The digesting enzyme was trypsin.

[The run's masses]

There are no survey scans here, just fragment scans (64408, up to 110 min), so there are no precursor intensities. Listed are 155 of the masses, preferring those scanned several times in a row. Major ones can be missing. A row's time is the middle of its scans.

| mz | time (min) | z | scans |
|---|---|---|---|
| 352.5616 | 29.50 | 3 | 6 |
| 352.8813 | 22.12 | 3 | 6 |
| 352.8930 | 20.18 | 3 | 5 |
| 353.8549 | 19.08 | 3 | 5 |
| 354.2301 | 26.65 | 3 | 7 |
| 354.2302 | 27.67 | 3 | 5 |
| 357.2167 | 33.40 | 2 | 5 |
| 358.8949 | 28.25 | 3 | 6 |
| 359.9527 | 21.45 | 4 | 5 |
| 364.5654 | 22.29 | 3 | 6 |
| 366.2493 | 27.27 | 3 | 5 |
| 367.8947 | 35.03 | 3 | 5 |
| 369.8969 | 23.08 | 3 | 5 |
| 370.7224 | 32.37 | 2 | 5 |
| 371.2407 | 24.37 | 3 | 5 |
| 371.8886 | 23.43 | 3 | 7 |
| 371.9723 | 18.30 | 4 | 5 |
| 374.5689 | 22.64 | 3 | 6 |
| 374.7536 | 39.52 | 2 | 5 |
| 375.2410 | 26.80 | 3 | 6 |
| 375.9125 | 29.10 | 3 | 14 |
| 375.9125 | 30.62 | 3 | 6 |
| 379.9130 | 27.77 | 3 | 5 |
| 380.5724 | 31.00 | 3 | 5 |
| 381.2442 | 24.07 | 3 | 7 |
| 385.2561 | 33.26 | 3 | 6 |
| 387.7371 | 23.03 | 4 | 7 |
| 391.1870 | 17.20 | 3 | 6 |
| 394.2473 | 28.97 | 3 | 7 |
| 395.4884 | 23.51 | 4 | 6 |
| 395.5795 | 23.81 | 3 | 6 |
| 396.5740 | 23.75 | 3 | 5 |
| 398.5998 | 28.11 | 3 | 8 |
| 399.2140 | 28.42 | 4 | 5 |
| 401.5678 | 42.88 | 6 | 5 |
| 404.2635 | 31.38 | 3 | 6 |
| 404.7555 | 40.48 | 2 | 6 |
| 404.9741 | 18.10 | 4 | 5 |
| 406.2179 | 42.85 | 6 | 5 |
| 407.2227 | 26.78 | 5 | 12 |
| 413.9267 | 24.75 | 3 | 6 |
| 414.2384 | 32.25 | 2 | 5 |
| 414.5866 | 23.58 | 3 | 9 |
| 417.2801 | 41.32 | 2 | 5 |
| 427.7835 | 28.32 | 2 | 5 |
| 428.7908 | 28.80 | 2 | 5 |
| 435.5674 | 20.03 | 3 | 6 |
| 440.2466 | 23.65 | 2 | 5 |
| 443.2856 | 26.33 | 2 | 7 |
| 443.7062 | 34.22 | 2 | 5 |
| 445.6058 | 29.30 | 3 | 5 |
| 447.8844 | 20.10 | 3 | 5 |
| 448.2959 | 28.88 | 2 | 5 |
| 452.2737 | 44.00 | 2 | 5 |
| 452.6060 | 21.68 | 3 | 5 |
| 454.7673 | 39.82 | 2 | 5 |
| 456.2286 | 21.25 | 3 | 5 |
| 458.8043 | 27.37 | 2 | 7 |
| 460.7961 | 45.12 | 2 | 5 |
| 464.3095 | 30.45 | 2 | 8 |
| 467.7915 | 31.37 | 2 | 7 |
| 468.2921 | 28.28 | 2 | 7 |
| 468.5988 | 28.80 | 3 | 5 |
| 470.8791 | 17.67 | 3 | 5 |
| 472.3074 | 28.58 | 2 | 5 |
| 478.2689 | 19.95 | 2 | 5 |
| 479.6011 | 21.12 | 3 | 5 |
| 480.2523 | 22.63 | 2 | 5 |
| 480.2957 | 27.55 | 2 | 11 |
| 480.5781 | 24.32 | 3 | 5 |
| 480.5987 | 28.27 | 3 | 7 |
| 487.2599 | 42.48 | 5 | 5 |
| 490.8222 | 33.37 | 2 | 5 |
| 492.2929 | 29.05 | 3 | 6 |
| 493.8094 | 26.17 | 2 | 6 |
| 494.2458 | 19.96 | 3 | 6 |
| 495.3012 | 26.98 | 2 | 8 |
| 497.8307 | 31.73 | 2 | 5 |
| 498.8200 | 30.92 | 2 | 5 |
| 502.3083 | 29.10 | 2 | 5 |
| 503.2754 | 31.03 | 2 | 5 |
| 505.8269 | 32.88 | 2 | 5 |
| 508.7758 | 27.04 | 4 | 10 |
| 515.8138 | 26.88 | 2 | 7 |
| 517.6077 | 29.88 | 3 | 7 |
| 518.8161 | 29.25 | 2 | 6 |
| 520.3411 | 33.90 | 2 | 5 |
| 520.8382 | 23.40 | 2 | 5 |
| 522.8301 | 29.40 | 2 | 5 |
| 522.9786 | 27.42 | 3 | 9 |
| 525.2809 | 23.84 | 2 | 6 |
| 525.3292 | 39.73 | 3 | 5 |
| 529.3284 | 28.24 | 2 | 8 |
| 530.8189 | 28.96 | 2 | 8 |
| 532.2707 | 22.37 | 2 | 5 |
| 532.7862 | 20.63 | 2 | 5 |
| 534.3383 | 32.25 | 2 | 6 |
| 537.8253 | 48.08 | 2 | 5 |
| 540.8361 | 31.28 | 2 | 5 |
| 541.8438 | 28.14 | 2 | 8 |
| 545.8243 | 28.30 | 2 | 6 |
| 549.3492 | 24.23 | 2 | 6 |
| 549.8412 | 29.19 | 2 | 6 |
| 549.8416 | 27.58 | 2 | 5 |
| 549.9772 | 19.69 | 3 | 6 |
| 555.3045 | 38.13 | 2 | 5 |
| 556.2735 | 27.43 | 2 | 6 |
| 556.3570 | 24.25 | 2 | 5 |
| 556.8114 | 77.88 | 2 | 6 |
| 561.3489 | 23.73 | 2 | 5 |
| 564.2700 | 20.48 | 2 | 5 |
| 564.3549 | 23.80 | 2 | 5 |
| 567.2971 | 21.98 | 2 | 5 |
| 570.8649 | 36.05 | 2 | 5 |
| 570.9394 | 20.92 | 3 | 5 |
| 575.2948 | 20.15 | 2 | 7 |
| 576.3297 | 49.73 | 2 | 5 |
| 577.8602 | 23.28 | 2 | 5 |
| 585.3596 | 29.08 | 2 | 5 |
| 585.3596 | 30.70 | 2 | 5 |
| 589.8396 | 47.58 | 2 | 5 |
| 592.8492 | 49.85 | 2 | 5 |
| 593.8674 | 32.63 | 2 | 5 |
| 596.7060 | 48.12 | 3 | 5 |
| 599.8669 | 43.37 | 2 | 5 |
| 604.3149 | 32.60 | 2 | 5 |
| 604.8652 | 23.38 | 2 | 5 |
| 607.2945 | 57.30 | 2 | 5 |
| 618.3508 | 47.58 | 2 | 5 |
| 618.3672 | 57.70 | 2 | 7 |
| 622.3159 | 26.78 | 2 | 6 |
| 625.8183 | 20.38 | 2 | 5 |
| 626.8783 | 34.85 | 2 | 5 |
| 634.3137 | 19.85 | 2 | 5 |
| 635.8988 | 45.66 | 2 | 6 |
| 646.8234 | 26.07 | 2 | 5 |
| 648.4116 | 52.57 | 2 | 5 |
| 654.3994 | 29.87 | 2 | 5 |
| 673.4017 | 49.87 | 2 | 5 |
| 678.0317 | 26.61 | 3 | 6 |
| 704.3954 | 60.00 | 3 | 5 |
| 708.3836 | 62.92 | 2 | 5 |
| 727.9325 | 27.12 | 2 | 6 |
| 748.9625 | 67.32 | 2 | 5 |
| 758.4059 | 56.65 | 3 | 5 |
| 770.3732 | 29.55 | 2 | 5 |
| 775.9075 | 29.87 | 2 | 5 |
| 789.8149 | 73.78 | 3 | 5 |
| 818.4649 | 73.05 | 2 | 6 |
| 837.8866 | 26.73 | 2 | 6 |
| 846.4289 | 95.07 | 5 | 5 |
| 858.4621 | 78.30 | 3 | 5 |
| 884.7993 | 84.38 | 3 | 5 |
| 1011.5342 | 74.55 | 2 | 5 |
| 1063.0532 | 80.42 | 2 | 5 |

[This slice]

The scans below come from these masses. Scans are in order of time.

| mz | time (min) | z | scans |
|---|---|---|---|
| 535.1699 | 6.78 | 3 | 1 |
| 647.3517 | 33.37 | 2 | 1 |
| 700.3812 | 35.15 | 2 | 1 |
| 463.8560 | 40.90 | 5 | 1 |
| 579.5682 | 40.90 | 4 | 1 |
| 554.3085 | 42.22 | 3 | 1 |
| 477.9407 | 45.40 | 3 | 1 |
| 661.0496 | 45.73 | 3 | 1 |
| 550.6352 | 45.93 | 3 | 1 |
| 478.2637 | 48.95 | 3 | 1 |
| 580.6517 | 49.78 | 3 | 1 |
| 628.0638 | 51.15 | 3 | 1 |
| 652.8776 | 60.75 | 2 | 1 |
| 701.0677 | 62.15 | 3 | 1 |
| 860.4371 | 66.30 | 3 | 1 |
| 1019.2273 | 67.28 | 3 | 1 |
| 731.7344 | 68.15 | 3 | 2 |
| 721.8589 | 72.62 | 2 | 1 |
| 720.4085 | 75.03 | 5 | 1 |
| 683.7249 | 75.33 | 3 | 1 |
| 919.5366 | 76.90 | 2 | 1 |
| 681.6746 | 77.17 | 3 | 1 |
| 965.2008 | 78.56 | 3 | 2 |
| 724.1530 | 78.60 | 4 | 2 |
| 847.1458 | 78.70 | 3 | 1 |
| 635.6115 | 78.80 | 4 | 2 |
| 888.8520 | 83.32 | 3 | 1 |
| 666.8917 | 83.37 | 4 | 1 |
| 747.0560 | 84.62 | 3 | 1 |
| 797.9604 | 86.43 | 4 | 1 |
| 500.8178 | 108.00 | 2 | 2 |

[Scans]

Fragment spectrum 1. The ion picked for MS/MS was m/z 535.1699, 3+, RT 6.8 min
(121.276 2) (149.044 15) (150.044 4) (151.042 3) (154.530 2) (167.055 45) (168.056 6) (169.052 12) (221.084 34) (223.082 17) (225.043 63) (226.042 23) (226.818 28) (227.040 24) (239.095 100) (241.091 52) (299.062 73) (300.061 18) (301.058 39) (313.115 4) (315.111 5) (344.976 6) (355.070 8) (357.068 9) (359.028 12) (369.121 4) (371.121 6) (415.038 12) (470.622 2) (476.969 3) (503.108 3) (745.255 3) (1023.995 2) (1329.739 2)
Likeliest peptide: no confident match

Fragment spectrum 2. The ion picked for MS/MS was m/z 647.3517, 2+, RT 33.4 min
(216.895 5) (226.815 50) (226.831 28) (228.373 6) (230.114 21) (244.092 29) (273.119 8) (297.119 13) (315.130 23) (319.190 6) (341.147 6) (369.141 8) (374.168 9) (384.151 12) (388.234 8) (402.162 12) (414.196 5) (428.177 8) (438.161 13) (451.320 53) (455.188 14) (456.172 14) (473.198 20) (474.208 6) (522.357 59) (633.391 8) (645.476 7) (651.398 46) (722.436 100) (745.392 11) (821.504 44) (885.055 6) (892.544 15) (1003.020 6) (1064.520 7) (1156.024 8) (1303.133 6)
Likeliest peptide: SANEAVAEAK[TMTpro] - 0.99
Identified fragments: y1 = 451.320, y2 = 522.357, y3 = 651.398, y4 = 722.436, y5 = 821.504, y6 = 892.544, b3 = 273.119, b4 = 402.162, b5 = 473.198, y3-H2O = 633.391, b4-H2O = 384.151, b5-H2O = 455.188, b5-NH3 = 456.172, a4 = 374.168, internal NE = 244.092, internal ANE-H2O = 297.119, internal ANE = 315.130, internal NEAV = 414.196

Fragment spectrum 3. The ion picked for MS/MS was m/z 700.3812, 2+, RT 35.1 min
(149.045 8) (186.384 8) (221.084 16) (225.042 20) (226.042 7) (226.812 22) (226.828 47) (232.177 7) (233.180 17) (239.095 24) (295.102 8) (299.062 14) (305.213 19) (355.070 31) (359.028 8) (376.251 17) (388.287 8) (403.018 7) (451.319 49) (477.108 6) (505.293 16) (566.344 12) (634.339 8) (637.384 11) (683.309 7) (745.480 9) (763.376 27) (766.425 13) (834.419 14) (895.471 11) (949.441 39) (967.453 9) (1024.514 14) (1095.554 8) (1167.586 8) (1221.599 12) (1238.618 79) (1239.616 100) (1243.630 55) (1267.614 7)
Likeliest peptide: [TMTpro]-AEEEADK[TMTpro] - 0.99
Identified fragments: y1 = 451.319, y2 = 566.344, y3 = 637.384, y4 = 766.425, y5 = 895.471, y6 = 1024.514, b1 = 376.251, b2 = 505.293, b3 = 634.339, b4 = 763.376, b5 = 834.419, b6 = 949.441, tag ion = 305.213

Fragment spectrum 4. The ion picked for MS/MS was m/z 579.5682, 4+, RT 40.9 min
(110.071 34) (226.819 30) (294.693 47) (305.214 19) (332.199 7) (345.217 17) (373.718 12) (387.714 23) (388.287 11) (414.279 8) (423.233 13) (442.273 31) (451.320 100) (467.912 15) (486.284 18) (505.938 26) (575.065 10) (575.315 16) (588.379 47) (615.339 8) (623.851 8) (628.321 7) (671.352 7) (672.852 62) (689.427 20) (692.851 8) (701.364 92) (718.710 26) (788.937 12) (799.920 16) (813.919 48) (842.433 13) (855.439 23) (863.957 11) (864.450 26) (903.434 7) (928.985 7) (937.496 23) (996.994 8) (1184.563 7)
Likeliest peptide: [TMTpro]-HFGQAIRDDGPQTHK[TMTpro] - 0.99
Identified fragments: y1 = 451.320, y2 = 588.379, y2^2 = 294.693, y3 = 689.427, y3^2 = 345.217, y6^2 = 486.284, y13^2 = 863.957, y14^2 = 937.496, b1 = 442.273, b4^2 = 387.714, b5^2 = 423.233, b8^2 = 615.339, b9^2 = 672.852, b10^2 = 701.364, b10^3 = 467.912, b12^2 = 813.919, b13^2 = 864.450, y14-NH3^2 = 928.985, b10-NH3^2 = 692.851, b13-H2O^2 = 855.439, a1 = 414.279, precursor-H2O^4 = 575.065, precursor-NH3^4 = 575.315, Imm-H = 110.071, tag ion = 305.214

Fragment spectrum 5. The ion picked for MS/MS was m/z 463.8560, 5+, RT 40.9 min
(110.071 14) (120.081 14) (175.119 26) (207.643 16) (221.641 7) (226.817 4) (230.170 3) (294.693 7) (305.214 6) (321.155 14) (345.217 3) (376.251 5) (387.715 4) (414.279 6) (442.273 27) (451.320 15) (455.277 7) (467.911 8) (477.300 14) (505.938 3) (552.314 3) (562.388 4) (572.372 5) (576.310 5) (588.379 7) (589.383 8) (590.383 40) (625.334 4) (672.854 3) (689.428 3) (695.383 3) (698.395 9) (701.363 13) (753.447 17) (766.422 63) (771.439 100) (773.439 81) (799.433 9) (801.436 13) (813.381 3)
Same neutral mass as scan 4, in a different charge state and at about the same time. The peaks in common include scan 4's b9^2, b10^2, b10^3, y1, y2, y2^2, y3 and y3^2.
Likeliest peptide: [TMTpro]-HFGQAIRDDGPQTHK[TMTpro] - 0.99
Identified fragments: y1 = 451.320, y2 = 588.379, y2^2 = 294.693, y3 = 689.428, y3^2 = 345.217, y13^3 = 576.310, y14^3 = 625.334, b1 = 442.273, b1^2 = 221.641, b4^2 = 387.715, b9^2 = 672.854, b10^2 = 701.363, b10^3 = 467.911, a1 = 414.279, Imm-H = 110.071, Imm-F = 120.081, tag ion = 305.214

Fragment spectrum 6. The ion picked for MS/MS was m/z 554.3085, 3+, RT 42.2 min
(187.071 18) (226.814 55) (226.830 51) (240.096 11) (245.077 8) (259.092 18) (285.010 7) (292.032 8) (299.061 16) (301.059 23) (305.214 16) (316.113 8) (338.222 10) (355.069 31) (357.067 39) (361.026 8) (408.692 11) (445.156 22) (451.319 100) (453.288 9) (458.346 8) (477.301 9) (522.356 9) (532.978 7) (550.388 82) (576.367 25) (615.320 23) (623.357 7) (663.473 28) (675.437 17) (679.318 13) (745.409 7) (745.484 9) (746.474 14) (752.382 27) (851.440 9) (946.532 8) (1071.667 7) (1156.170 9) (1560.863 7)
Likeliest peptide: [TMTpro]-ATVVAVHSVNM[Oxidation]GR - 0.90
Identified fragments: y6 = 679.318, y7^2 = 408.692, b2 = 477.301, b3 = 576.367, b4 = 675.437, b5 = 746.474, y6-CH4SO = 615.320, y7-CH4SO = 752.382, precursor-CH4SO^3 = 532.978, tag ion = 305.214

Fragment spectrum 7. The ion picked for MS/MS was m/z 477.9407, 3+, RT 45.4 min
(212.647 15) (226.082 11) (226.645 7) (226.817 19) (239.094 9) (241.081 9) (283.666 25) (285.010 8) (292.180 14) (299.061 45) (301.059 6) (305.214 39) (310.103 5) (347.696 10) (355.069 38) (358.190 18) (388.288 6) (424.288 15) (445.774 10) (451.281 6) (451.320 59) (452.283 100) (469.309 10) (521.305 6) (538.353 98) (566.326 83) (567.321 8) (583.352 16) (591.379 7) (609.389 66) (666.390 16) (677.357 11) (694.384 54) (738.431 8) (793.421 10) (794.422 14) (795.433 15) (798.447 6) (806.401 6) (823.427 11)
Likeliest peptide: [TMTpro]-FNQEASK[TMTpro] - 0.99
Identified fragments: y1 = 451.320, y2 = 538.353, y3 = 609.389, y4 = 738.431, b1 = 452.283, b2 = 566.326, b3 = 694.384, b4 = 823.427, y3-H2O = 591.379, b3-NH3 = 677.357, b4-NH3 = 806.401, a1 = 424.288, a3 = 666.390, a4 = 795.433, tag ion = 305.214

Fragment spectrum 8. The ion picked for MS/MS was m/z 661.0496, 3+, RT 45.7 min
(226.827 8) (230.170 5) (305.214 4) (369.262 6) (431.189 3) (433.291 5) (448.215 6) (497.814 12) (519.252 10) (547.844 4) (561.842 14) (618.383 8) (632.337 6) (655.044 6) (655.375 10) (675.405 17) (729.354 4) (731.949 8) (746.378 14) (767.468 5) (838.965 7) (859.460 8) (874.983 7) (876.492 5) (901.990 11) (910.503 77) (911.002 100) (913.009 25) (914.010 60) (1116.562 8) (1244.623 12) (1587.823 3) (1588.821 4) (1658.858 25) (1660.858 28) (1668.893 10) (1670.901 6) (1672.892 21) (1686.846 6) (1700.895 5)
Likeliest peptide: [TMTpro]-K[TMTpro]QEQINLASGER - 0.99
Identified fragments: y4 = 448.215, y5 = 519.252, y6 = 632.337, y7 = 746.378, y8 = 859.460, y10 = 1116.562, y11 = 1244.623, b1^2 = 369.262, b2^2 = 433.291, b3^2 = 497.814, b4^2 = 561.842, b5^2 = 618.383, b6^2 = 675.405, b7^2 = 731.949, b8^2 = 767.468, y4-NH3 = 431.189, y7-NH3 = 729.354, precursor-H2O^3 = 655.044, precursor-NH3^3 = 655.375, tag ion = 305.214

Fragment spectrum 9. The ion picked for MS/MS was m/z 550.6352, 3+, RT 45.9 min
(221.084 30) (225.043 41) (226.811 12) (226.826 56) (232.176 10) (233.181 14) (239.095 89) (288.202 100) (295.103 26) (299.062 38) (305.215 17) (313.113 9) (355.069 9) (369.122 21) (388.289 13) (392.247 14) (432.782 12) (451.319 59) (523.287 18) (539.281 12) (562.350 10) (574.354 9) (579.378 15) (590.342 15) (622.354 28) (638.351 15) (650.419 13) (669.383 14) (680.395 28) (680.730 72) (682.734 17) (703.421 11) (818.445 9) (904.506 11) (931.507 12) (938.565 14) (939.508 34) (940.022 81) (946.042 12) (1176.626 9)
Likeliest peptide: [TMTpro]-SMVM[Oxidation]TEAQK[TMTpro] as its M+1 isotope - 0.80 / [TMTpro]-SM[Oxidation]VMTEAQK[TMTpro] as its M+1 isotope - 0.20
Localization is not certain.
Identified fragments (first sequence): y1 = 451.319, y2 = 579.378, y3 = 650.419, b1 = 392.247, b2 = 523.287, b3 = 622.354, y2-NH3 = 562.350, tag ion = 305.215

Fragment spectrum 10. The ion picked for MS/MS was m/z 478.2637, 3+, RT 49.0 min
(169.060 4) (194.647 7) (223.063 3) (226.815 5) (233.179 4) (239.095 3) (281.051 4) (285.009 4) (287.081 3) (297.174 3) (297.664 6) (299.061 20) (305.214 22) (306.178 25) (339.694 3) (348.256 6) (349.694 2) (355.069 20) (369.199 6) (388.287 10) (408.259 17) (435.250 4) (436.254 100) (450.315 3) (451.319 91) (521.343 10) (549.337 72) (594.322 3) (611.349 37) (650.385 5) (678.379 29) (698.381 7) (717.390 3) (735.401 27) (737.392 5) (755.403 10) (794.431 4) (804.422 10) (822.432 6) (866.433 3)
Likeliest peptide: [TMTpro]-MIEGSC[Carbamidomethyl]K[TMTpro] - 0.99
Identified fragments: y1 = 451.319, y2 = 611.349, y2^2 = 306.178, y3 = 698.381, y3^2 = 349.694, y4 = 755.403, b1 = 436.254, b2 = 549.337, b3 = 678.379, b4 = 735.401, b5 = 822.432, y2-NH3 = 594.322, y2-NH3^2 = 297.664, y4-H2O = 737.392, y4-H2O^2 = 369.199, y5-H2O = 866.433, b4-H2O = 717.390, b5-H2O = 804.422, a1 = 408.259, a2 = 521.343, a3 = 650.385, tag ion = 305.214

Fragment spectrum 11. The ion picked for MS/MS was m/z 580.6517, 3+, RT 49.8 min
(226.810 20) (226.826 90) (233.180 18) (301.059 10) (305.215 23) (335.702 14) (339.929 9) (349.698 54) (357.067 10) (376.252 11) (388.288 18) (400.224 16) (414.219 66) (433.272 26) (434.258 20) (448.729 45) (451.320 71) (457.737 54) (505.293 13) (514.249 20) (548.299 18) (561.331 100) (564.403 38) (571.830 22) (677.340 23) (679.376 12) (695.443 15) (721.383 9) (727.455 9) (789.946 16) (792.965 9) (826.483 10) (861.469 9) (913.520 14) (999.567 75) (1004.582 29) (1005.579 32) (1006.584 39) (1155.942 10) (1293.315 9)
Likeliest peptide: [TMTpro]-GAQHESMMLK[TMTpro] - 0.99
Identified fragments: y1 = 451.320, y2 = 564.403, y3 = 695.443, y4 = 826.483, y5 = 913.520, b2 = 433.272, b3 = 561.331, b4^2 = 349.698, b5^2 = 414.219, b6^2 = 457.737, b6-H2O^2 = 448.729, b7-H2O^2 = 514.249, tag ion = 305.215

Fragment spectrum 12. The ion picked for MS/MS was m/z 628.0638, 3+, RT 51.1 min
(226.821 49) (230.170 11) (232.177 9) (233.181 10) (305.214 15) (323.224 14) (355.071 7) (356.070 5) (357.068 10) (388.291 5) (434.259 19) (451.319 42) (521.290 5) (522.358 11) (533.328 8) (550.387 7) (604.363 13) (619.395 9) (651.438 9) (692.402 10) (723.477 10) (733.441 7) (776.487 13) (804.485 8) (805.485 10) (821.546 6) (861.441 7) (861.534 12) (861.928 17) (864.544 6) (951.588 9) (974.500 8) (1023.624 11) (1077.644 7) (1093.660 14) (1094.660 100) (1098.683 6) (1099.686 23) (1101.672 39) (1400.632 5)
Likeliest peptide: no confident match

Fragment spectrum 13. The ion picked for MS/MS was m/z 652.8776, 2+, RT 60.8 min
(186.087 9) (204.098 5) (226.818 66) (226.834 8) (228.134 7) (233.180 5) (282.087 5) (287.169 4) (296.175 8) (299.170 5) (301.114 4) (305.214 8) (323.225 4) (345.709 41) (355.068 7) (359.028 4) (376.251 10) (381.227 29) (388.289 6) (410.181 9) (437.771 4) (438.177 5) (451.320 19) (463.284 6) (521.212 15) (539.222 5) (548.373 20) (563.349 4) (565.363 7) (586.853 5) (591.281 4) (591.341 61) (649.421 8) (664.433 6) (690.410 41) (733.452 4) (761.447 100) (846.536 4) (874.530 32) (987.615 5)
Likeliest peptide: [TMTpro]-ASQVAILNAN - 0.99
Identified fragments: y2 = 204.098, b1 = 376.251, b2 = 463.284, b3 = 591.341, b4 = 690.410, b5 = 761.447, b6 = 874.530, b7 = 987.615, y2-H2O = 186.087, y3-NH3 = 301.114, a3 = 563.349, a5 = 733.452, a6 = 846.536, internal QV = 228.134, internal QVA = 299.170, tag ion = 305.214

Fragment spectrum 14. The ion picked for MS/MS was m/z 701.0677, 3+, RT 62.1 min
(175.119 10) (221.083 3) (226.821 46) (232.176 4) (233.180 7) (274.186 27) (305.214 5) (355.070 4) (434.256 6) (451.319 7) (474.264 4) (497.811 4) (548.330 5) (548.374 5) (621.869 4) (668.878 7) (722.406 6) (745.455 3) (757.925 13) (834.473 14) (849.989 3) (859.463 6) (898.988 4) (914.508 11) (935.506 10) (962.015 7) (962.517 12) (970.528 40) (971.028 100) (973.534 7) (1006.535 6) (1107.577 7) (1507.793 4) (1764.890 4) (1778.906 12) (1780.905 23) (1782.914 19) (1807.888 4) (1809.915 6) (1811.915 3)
Likeliest peptide: [TMTpro]-EAGK[TMTpro]TFSNAIAEVR - 0.99
Identified fragments: y1 = 175.119, y2 = 274.186, y4 = 474.264, y8 = 859.463, y9 = 1006.535, y10 = 1107.577, y13^2 = 834.473, b1 = 434.256, b4^2 = 497.811, b5^2 = 548.330, b6^2 = 621.869, b8^2 = 722.406, b9^2 = 757.925, b11^2 = 849.989, b12^2 = 914.508, tag ion = 305.214

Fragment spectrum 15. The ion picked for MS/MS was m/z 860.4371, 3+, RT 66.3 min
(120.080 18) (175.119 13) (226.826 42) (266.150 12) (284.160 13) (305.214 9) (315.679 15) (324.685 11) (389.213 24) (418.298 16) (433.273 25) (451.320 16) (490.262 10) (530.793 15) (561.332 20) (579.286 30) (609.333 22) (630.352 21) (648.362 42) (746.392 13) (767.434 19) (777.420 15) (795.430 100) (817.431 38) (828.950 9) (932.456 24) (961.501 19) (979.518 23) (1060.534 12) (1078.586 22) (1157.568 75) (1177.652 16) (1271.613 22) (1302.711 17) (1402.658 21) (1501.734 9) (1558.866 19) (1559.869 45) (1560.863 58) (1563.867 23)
Likeliest peptide: [TMTpro]-QQSFPSVVMNPQDAHSAYIR - 0.99
Identified fragments: y1 = 175.119, y5 = 609.333, y6 = 746.392, y7 = 817.431, y8 = 932.456, y10 = 1157.568, y10^2 = 579.286, y11 = 1271.613, y12 = 1402.658, b1 = 433.273, b2 = 561.332, b3 = 648.362, b4 = 795.430, b6 = 979.518, b7 = 1078.586, b8 = 1177.652, b3-H2O = 630.352, b4-H2O = 777.420, b6-H2O = 961.501, a4 = 767.434, internal PSV-H2O = 266.150, internal PSV = 284.160, Imm-F = 120.080, tag ion = 305.214

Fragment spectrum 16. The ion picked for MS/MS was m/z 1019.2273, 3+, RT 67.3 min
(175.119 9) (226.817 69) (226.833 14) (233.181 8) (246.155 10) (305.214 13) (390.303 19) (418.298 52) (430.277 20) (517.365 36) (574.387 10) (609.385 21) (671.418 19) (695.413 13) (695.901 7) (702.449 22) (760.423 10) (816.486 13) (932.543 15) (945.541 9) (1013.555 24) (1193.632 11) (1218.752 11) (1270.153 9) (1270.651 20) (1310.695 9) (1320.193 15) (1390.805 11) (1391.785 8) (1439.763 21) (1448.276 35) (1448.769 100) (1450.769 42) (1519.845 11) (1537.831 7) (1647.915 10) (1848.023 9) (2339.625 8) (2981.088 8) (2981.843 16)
Likeliest peptide: [TMTpro]-LVGQNQTYTVQEGDK[TMTpro]N[Deamidated]LQAIAR - 0.95
Identified fragments: y1 = 175.119, y2 = 246.155, y4 = 430.277, y6 = 671.418, y8 = 1218.752, y10 = 1390.805, y10^2 = 695.901, y11 = 1519.845, y11^2 = 760.423, y12 = 1647.915, y14 = 1848.023, y20^2 = 1270.153, b1 = 418.298, b2 = 517.365, b3 = 574.387, b4 = 702.449, b5 = 816.486, y21-H2O^2 = 1310.695, a1 = 390.303, precursor-NH3^3 = 1013.555, tag ion = 305.214, y20^2 isotope = 1270.651

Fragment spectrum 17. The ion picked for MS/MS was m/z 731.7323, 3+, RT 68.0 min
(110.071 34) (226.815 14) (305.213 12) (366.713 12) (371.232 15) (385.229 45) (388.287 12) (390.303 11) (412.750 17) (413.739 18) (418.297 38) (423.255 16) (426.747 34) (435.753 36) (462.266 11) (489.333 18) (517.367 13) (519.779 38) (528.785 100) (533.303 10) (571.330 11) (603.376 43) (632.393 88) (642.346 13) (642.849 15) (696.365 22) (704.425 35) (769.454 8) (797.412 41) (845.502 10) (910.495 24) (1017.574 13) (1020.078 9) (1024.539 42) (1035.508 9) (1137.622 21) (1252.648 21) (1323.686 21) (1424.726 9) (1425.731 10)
Likeliest peptide: [TMTpro]-IVDHTADINLTYSSIAR - 0.99
Identified fragments: y5 = 533.303, y6 = 696.365, y7 = 797.412, y8 = 910.495, y9 = 1024.539, y10 = 1137.622, y11 = 1252.648, y12 = 1323.686, y13 = 1424.726, b1 = 418.297, b2 = 517.367, b3 = 632.393, b4 = 769.454, b4^2 = 385.229, b5^2 = 435.753, b7^2 = 528.785, b9^2 = 642.346, b5-H2O^2 = 426.747, b6-H2O^2 = 462.266, b7-H2O^2 = 519.779, a1 = 390.303, Imm-H = 110.071, tag ion = 305.213, b9^2 isotope = 642.849, y13 isotope = 1425.731

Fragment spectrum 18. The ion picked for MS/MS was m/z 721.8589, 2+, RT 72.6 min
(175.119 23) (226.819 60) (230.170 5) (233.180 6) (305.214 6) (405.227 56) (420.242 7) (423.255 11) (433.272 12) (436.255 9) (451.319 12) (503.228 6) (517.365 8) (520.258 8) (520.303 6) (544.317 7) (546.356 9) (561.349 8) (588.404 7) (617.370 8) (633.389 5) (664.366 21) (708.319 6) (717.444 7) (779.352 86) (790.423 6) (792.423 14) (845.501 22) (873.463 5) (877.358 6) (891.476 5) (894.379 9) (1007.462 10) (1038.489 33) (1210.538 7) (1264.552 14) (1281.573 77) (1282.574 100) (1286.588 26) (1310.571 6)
Likeliest peptide: [TMTpro]-MLDAGMN[Deamidated]VMR - 0.99
Identified fragments: y1 = 175.119, y3 = 405.227, y4 = 520.258, y6 = 708.319, y7 = 779.352, y8 = 894.379, y9 = 1007.462, b1 = 436.255, b3 = 664.366, b5 = 792.423, b7 = 1038.489, y4-NH3 = 503.228, y8-NH3 = 877.358, tag ion = 305.214

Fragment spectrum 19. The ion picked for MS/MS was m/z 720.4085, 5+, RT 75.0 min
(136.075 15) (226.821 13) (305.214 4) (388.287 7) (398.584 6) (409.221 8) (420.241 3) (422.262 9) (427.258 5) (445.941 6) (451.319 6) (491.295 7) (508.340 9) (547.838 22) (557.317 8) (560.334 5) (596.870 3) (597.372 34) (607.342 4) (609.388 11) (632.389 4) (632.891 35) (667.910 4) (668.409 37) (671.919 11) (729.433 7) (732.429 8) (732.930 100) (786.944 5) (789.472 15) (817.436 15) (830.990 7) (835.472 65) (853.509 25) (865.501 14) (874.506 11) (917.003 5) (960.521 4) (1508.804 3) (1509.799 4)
Likeliest peptide: [TMTpro]-DK[TMTpro]ELVAAEITSYPDDGK[TMTpro]PFTGK[TMTpro] - 0.99
Identified fragments: y1 = 451.319, y2 = 508.340, y3 = 609.388, y5 = 853.509, y5^2 = 427.258, y7^2 = 671.919, y8^2 = 729.433, y9^2 = 786.944, y10^2 = 835.472, y10^3 = 557.317, y11^2 = 917.003, y12^2 = 960.521, b1 = 420.241, b3^2 = 491.295, b4^2 = 547.838, b5^2 = 597.372, b6^2 = 632.891, b7^2 = 668.409, b8^2 = 732.930, b9^2 = 789.472, b10-H2O^2 = 830.990, b11-H2O^2 = 874.506, internal PDDGK[TMTpro] = 817.436, Imm-Y = 136.075, tag ion = 305.214

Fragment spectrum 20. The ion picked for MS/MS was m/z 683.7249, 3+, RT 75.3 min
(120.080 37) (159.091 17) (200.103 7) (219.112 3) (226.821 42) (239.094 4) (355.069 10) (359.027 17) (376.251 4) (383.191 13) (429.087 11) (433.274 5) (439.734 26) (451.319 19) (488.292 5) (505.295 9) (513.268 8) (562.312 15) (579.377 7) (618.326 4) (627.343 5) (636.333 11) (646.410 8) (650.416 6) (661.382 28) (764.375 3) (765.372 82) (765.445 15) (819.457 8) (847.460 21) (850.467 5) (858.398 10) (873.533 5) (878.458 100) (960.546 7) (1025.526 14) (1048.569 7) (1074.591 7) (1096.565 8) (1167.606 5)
Likeliest peptide: [TMTpro]-QEVWINPIDAQK[TMTpro] - 0.99
Identified fragments: y1 = 451.319, y2 = 579.377, y3 = 650.416, y4 = 765.445, y6^2 = 488.292, b1 = 433.274, b2 = 562.312, b3 = 661.382, b4 = 847.460, b5 = 960.546, b6 = 1074.591, Imm-W = 159.091

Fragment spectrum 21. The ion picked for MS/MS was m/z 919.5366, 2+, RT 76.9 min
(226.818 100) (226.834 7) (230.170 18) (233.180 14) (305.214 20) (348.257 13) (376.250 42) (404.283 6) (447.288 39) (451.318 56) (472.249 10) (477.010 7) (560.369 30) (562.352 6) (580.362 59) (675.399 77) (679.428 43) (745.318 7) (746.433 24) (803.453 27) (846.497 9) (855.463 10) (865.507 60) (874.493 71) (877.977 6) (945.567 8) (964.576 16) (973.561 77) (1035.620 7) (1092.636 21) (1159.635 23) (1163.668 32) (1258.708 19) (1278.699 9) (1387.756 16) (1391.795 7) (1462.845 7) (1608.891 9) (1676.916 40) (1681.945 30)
Likeliest peptide: [TMTpro]-AALDAGAVWVEK[TMTpro] - 0.99
Identified fragments: y1 = 451.318, y2 = 580.362, y3 = 679.428, y4 = 865.507, y5 = 964.576, y6 = 1035.620, y7 = 1092.636, y8 = 1163.668, y9 = 1278.699, y10 = 1391.795, b1 = 376.250, b2 = 447.288, b3 = 560.369, b4 = 675.399, b5 = 746.433, b6 = 803.453, b7 = 874.493, b8 = 973.561, b9 = 1159.635, b10 = 1258.708, b11 = 1387.756, y2-H2O = 562.352, a1 = 348.257, a7 = 846.497, a8 = 945.567, tag ion = 305.214

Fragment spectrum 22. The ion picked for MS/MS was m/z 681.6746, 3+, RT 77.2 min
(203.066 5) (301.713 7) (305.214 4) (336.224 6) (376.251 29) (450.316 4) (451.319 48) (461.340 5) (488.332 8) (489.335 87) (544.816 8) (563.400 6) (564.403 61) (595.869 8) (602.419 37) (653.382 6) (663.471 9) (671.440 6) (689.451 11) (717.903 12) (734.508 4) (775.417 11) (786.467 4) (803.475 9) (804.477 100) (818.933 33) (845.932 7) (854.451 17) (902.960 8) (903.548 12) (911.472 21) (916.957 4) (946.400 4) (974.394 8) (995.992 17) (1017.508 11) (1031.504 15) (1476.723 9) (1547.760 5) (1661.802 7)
Likeliest peptide: unassigned

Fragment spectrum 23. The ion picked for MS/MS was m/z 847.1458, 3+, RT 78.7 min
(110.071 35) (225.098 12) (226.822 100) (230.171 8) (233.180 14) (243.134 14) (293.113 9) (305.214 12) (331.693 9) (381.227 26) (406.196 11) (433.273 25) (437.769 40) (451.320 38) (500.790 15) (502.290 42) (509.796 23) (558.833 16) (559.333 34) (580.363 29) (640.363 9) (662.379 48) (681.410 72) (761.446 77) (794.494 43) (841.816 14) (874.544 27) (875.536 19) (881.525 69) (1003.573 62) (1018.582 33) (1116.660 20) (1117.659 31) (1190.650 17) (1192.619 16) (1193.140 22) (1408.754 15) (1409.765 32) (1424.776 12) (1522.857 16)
Likeliest peptide: [TMTpro]-QTGAVIEIYEIHSITEK[TMTpro] - 0.99
Identified fragments: y1 = 451.320, y2 = 580.363, y3 = 681.410, y4 = 794.494, y5 = 881.525, y6 = 1018.582, y6^2 = 509.796, b1 = 433.273, b4 = 662.379, b5 = 761.446, b7 = 1003.573, b8 = 1116.660, b10 = 1408.754, y6-H2O^2 = 500.790, internal HS = 225.098, internal IE = 243.134, internal YE = 293.113, internal EIY = 406.196, Imm-H = 110.071, tag ion = 305.214

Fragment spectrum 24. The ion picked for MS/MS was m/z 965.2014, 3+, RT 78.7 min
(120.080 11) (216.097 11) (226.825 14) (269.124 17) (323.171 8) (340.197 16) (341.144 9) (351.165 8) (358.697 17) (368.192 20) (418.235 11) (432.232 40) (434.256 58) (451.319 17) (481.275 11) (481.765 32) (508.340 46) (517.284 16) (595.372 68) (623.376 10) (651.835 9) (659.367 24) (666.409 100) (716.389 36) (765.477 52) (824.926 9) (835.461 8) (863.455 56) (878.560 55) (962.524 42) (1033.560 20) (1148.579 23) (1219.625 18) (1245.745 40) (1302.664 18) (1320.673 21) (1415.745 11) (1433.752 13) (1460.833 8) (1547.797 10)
Likeliest peptide: [TMTpro]-EPQGFVADATINTPNGVLVASGK[TMTpro] - 0.99
Identified fragments: y1 = 451.319, y2 = 508.340, y3 = 595.372, y4 = 666.409, y5 = 765.477, y6 = 878.560, y10 = 1245.745, y10^2 = 623.376, y12 = 1460.833, b1 = 434.256, b3 = 659.367, b4 = 716.389, b5 = 863.455, b6 = 962.524, b7 = 1033.560, b8 = 1148.579, b9 = 1219.625, b10 = 1320.673, b11 = 1433.752, b12 = 1547.797, b10-H2O = 1302.664, b11-H2O = 1415.745, a5 = 835.461, internal NT = 216.097, internal PNG = 269.124, internal PNGV = 368.192, internal PNGVL = 481.275, Imm-F = 120.080

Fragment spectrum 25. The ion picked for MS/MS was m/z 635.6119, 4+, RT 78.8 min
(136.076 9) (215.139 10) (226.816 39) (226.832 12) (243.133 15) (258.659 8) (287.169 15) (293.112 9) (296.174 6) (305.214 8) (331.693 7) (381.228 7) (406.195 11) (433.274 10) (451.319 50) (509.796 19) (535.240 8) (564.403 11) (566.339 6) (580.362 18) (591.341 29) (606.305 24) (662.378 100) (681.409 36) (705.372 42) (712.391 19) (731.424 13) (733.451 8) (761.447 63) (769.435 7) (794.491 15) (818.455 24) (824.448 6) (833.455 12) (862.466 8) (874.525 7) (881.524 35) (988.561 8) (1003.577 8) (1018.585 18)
The same neutral mass as scan 23, at another charge and at about the same time. Recurring here: that scan's b7, y1, y2, y3, y4, y5, y6 and y6^2.
Likeliest peptide: [TMTpro]-QTGAVIEIYEIHSITEK[TMTpro] - 0.99
Identified fragments: y1 = 451.319, y2 = 580.362, y3 = 681.409, y4 = 794.491, y5 = 881.524, y6 = 1018.585, y6^2 = 509.796, y7^2 = 566.339, y9^2 = 712.391, y11^2 = 833.455, b1 = 433.274, b3 = 591.341, b4 = 662.378, b5 = 761.447, b6 = 874.525, b7 = 1003.577, y11-H2O^2 = 824.448, a5 = 733.451, internal IT = 215.139, internal IE = 243.133, internal YE = 293.112, internal EIY = 406.195, internal EIYE = 535.240, Imm-Y = 136.076, tag ion = 305.214

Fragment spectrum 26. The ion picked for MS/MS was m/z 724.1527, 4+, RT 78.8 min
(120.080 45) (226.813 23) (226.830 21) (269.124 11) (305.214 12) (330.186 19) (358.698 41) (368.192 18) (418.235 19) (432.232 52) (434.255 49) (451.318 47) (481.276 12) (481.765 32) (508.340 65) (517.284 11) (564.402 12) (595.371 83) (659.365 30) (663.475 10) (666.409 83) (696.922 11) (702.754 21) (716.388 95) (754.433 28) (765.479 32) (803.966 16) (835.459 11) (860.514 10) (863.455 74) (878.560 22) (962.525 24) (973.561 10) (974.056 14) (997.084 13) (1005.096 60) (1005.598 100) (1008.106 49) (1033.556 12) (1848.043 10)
The same neutral mass as scan 24, at another charge and at about the same time. Recurring here: that scan's b6, b7, y1, y2, y3, y4, y5 and y6.
Likeliest peptide: [TMTpro]-EPQGFVADATINTPNGVLVASGK[TMTpro] - 0.99
Identified fragments: y1 = 451.318, y2 = 508.340, y3 = 595.371, y4 = 666.409, y5 = 765.479, y6 = 878.560, b1 = 434.255, b3 = 659.365, b4 = 716.388, b5 = 863.455, b6 = 962.525, b7 = 1033.556, a5 = 835.459, internal PNG = 269.124, internal PNGV = 368.192, internal PNGVL = 481.276, Imm-F = 120.080, tag ion = 305.214

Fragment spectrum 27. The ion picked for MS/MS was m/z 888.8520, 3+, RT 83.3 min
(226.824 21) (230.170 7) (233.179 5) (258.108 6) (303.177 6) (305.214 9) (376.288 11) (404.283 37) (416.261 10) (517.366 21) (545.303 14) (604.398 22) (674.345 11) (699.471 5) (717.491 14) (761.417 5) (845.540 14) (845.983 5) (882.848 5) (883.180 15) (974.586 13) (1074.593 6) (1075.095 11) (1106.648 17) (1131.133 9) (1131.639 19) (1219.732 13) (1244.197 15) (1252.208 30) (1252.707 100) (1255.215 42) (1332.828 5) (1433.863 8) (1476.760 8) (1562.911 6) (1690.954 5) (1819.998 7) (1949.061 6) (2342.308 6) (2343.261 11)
Likeliest peptide: [TMTpro]-VLSLQEQETLIK[TMTpro]EEIQR - 0.99
Identified fragments: y2 = 303.177, y3 = 416.261, y4 = 545.303, y5 = 674.345, y6 = 1106.648, y7 = 1219.732, y9 = 1433.863, y10 = 1562.911, y11 = 1690.954, y11^2 = 845.983, y12 = 1819.998, y15^2 = 1074.593, y16^2 = 1131.133, b1 = 404.283, b2 = 517.366, b3 = 604.398, b5 = 845.540, b6 = 974.586, b4-H2O = 699.471, a1 = 376.288, precursor-H2O^3 = 882.848, precursor-NH3^3 = 883.180, internal QE = 258.108, tag ion = 305.214, y15^2 isotope = 1075.095, y16^2 isotope = 1131.639

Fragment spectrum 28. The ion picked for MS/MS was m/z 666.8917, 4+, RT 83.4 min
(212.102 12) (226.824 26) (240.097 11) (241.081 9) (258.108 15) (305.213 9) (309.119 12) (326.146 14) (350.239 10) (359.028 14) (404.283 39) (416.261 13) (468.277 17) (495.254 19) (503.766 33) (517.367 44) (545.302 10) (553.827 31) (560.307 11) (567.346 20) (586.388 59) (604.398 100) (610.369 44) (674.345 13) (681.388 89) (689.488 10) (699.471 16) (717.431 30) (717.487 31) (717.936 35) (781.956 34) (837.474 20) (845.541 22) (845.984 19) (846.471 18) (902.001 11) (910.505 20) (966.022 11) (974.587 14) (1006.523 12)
The same neutral mass as scan 27, at another charge and at about the same time. The peaks in common include scan 27's b2, b3, b5, b6, y3, y4, y5 and y11^2.
Likeliest peptide: [TMTpro]-VLSLQEQETLIK[TMTpro]EEIQR - 0.99
Identified fragments: y3 = 416.261, y4 = 545.302, y5 = 674.345, y6^2 = 553.827, y7^2 = 610.369, y9^2 = 717.431, y10^2 = 781.956, y11^2 = 845.984, y12^2 = 910.505, b1 = 404.283, b2 = 517.367, b3 = 604.398, b4 = 717.487, b5 = 845.541, b6 = 974.587, y11-NH3^2 = 837.474, y12-NH3^2 = 902.001, y13-NH3^2 = 966.022, b3-H2O = 586.388, b4-H2O = 699.471, a4 = 689.488, internal QE-H2O = 240.097, internal QE = 258.108, tag ion = 305.213, y9^2 isotope = 717.936

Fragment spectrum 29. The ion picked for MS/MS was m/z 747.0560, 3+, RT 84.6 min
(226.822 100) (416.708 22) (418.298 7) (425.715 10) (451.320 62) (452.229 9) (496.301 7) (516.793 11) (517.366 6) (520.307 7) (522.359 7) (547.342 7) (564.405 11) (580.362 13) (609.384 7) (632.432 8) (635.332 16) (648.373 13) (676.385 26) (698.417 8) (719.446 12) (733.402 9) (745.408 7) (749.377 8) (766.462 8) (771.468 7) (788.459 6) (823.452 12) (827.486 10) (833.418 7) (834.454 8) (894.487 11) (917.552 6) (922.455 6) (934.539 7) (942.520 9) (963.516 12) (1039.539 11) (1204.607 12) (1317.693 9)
Likeliest peptide: [TMTpro]-SGADNTALDFDAFLLAHR as its M+1 isotope - 0.99
Identified fragments: y4 = 496.301, y5 = 609.384, y7 = 827.486, y8 = 942.520, y10 = 1204.607, y11 = 1317.693, b3 = 520.307, b4 = 635.332, b5 = 749.377

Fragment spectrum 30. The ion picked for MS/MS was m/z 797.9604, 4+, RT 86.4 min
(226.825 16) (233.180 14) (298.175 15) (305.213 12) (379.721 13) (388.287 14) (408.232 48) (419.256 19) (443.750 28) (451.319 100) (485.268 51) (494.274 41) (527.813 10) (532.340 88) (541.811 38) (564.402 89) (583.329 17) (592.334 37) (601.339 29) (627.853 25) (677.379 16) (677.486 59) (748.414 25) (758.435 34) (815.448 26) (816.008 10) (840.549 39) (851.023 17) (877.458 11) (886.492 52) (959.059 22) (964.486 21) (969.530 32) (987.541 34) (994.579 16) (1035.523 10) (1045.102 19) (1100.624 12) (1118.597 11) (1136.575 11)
Likeliest peptide: [TMTpro]-NLPEGATLTASQ[Deamidated]AEK[TMTpro]DLYLLK[TMTpro] - 0.95
Identified fragments: y1 = 451.319, y2 = 564.402, y3 = 677.486, y4 = 840.549, y9^2 = 851.023, y11^2 = 959.059, y12^2 = 994.579, y13^2 = 1045.102, b1 = 419.256, b2 = 532.340, b4 = 758.435, b5 = 815.448, b6 = 886.492, b7 = 987.541, b8 = 1100.624, b16^2 = 1118.597, b7-H2O = 969.530, internal EK[TMTpro]D = 677.379, internal AEK[TMTpro]D = 748.414, tag ion = 305.213

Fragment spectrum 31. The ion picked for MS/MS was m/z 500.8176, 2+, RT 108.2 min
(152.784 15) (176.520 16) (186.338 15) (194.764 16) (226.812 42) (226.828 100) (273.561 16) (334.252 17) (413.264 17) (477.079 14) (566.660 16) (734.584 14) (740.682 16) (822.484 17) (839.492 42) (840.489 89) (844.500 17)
Likeliest peptide: unknown

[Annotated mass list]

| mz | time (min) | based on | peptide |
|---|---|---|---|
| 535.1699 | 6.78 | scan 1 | no label |
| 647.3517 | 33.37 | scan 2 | SANEAVAEAK[TMTpro] |
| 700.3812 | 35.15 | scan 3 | [TMTpro]-AEEEADK[TMTpro] |
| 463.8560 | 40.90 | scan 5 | [TMTpro]-HFGQAIRDDGPQTHK[TMTpro] |
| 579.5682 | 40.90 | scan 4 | [TMTpro]-HFGQAIRDDGPQTHK[TMTpro] |
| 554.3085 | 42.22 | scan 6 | [TMTpro]-ATVVAVHSVNM[Oxidation]GR |
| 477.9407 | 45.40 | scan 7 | [TMTpro]-FNQEASK[TMTpro] |
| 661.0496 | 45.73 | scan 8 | [TMTpro]-K[TMTpro]QEQINLASGER |
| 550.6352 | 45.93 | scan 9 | [TMTpro]-SMVM[Oxidation]TEAQK[TMTpro] as its M+1 isotope (site uncertain) |
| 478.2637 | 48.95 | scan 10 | [TMTpro]-MIEGSC[Carbamidomethyl]K[TMTpro] |
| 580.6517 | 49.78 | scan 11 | [TMTpro]-GAQHESMMLK[TMTpro] |
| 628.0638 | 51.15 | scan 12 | no label |
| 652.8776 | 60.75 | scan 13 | [TMTpro]-ASQVAILNAN |
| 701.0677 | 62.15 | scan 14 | [TMTpro]-EAGK[TMTpro]TFSNAIAEVR |
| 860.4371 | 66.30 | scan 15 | [TMTpro]-QQSFPSVVMNPQDAHSAYIR |
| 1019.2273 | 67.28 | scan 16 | [TMTpro]-LVGQNQTYTVQEGDK[TMTpro]N[Deamidated]LQAIAR |
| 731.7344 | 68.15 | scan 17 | [TMTpro]-IVDHTADINLTYSSIAR |
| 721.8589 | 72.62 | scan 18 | [TMTpro]-MLDAGMN[Deamidated]VMR |
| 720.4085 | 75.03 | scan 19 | [TMTpro]-DK[TMTpro]ELVAAEITSYPDDGK[TMTpro]PFTGK[TMTpro] |
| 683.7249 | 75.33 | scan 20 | [TMTpro]-QEVWINPIDAQK[TMTpro] |
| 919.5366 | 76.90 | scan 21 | [TMTpro]-AALDAGAVWVEK[TMTpro] |
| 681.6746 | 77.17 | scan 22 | no label |
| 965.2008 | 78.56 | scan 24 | [TMTpro]-EPQGFVADATINTPNGVLVASGK[TMTpro] |
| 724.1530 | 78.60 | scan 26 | [TMTpro]-EPQGFVADATINTPNGVLVASGK[TMTpro] |
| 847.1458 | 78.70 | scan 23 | [TMTpro]-QTGAVIEIYEIHSITEK[TMTpro] |
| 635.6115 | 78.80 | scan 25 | [TMTpro]-QTGAVIEIYEIHSITEK[TMTpro] |
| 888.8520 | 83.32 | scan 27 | [TMTpro]-VLSLQEQETLIK[TMTpro]EEIQR |
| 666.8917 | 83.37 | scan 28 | [TMTpro]-VLSLQEQETLIK[TMTpro]EEIQR |
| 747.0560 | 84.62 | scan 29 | [TMTpro]-SGADNTALDFDAFLLAHR as its M+1 isotope |
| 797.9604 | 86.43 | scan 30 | [TMTpro]-NLPEGATLTASQ[Deamidated]AEK[TMTpro]DLYLLK[TMTpro] |
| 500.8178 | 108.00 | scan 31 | no label |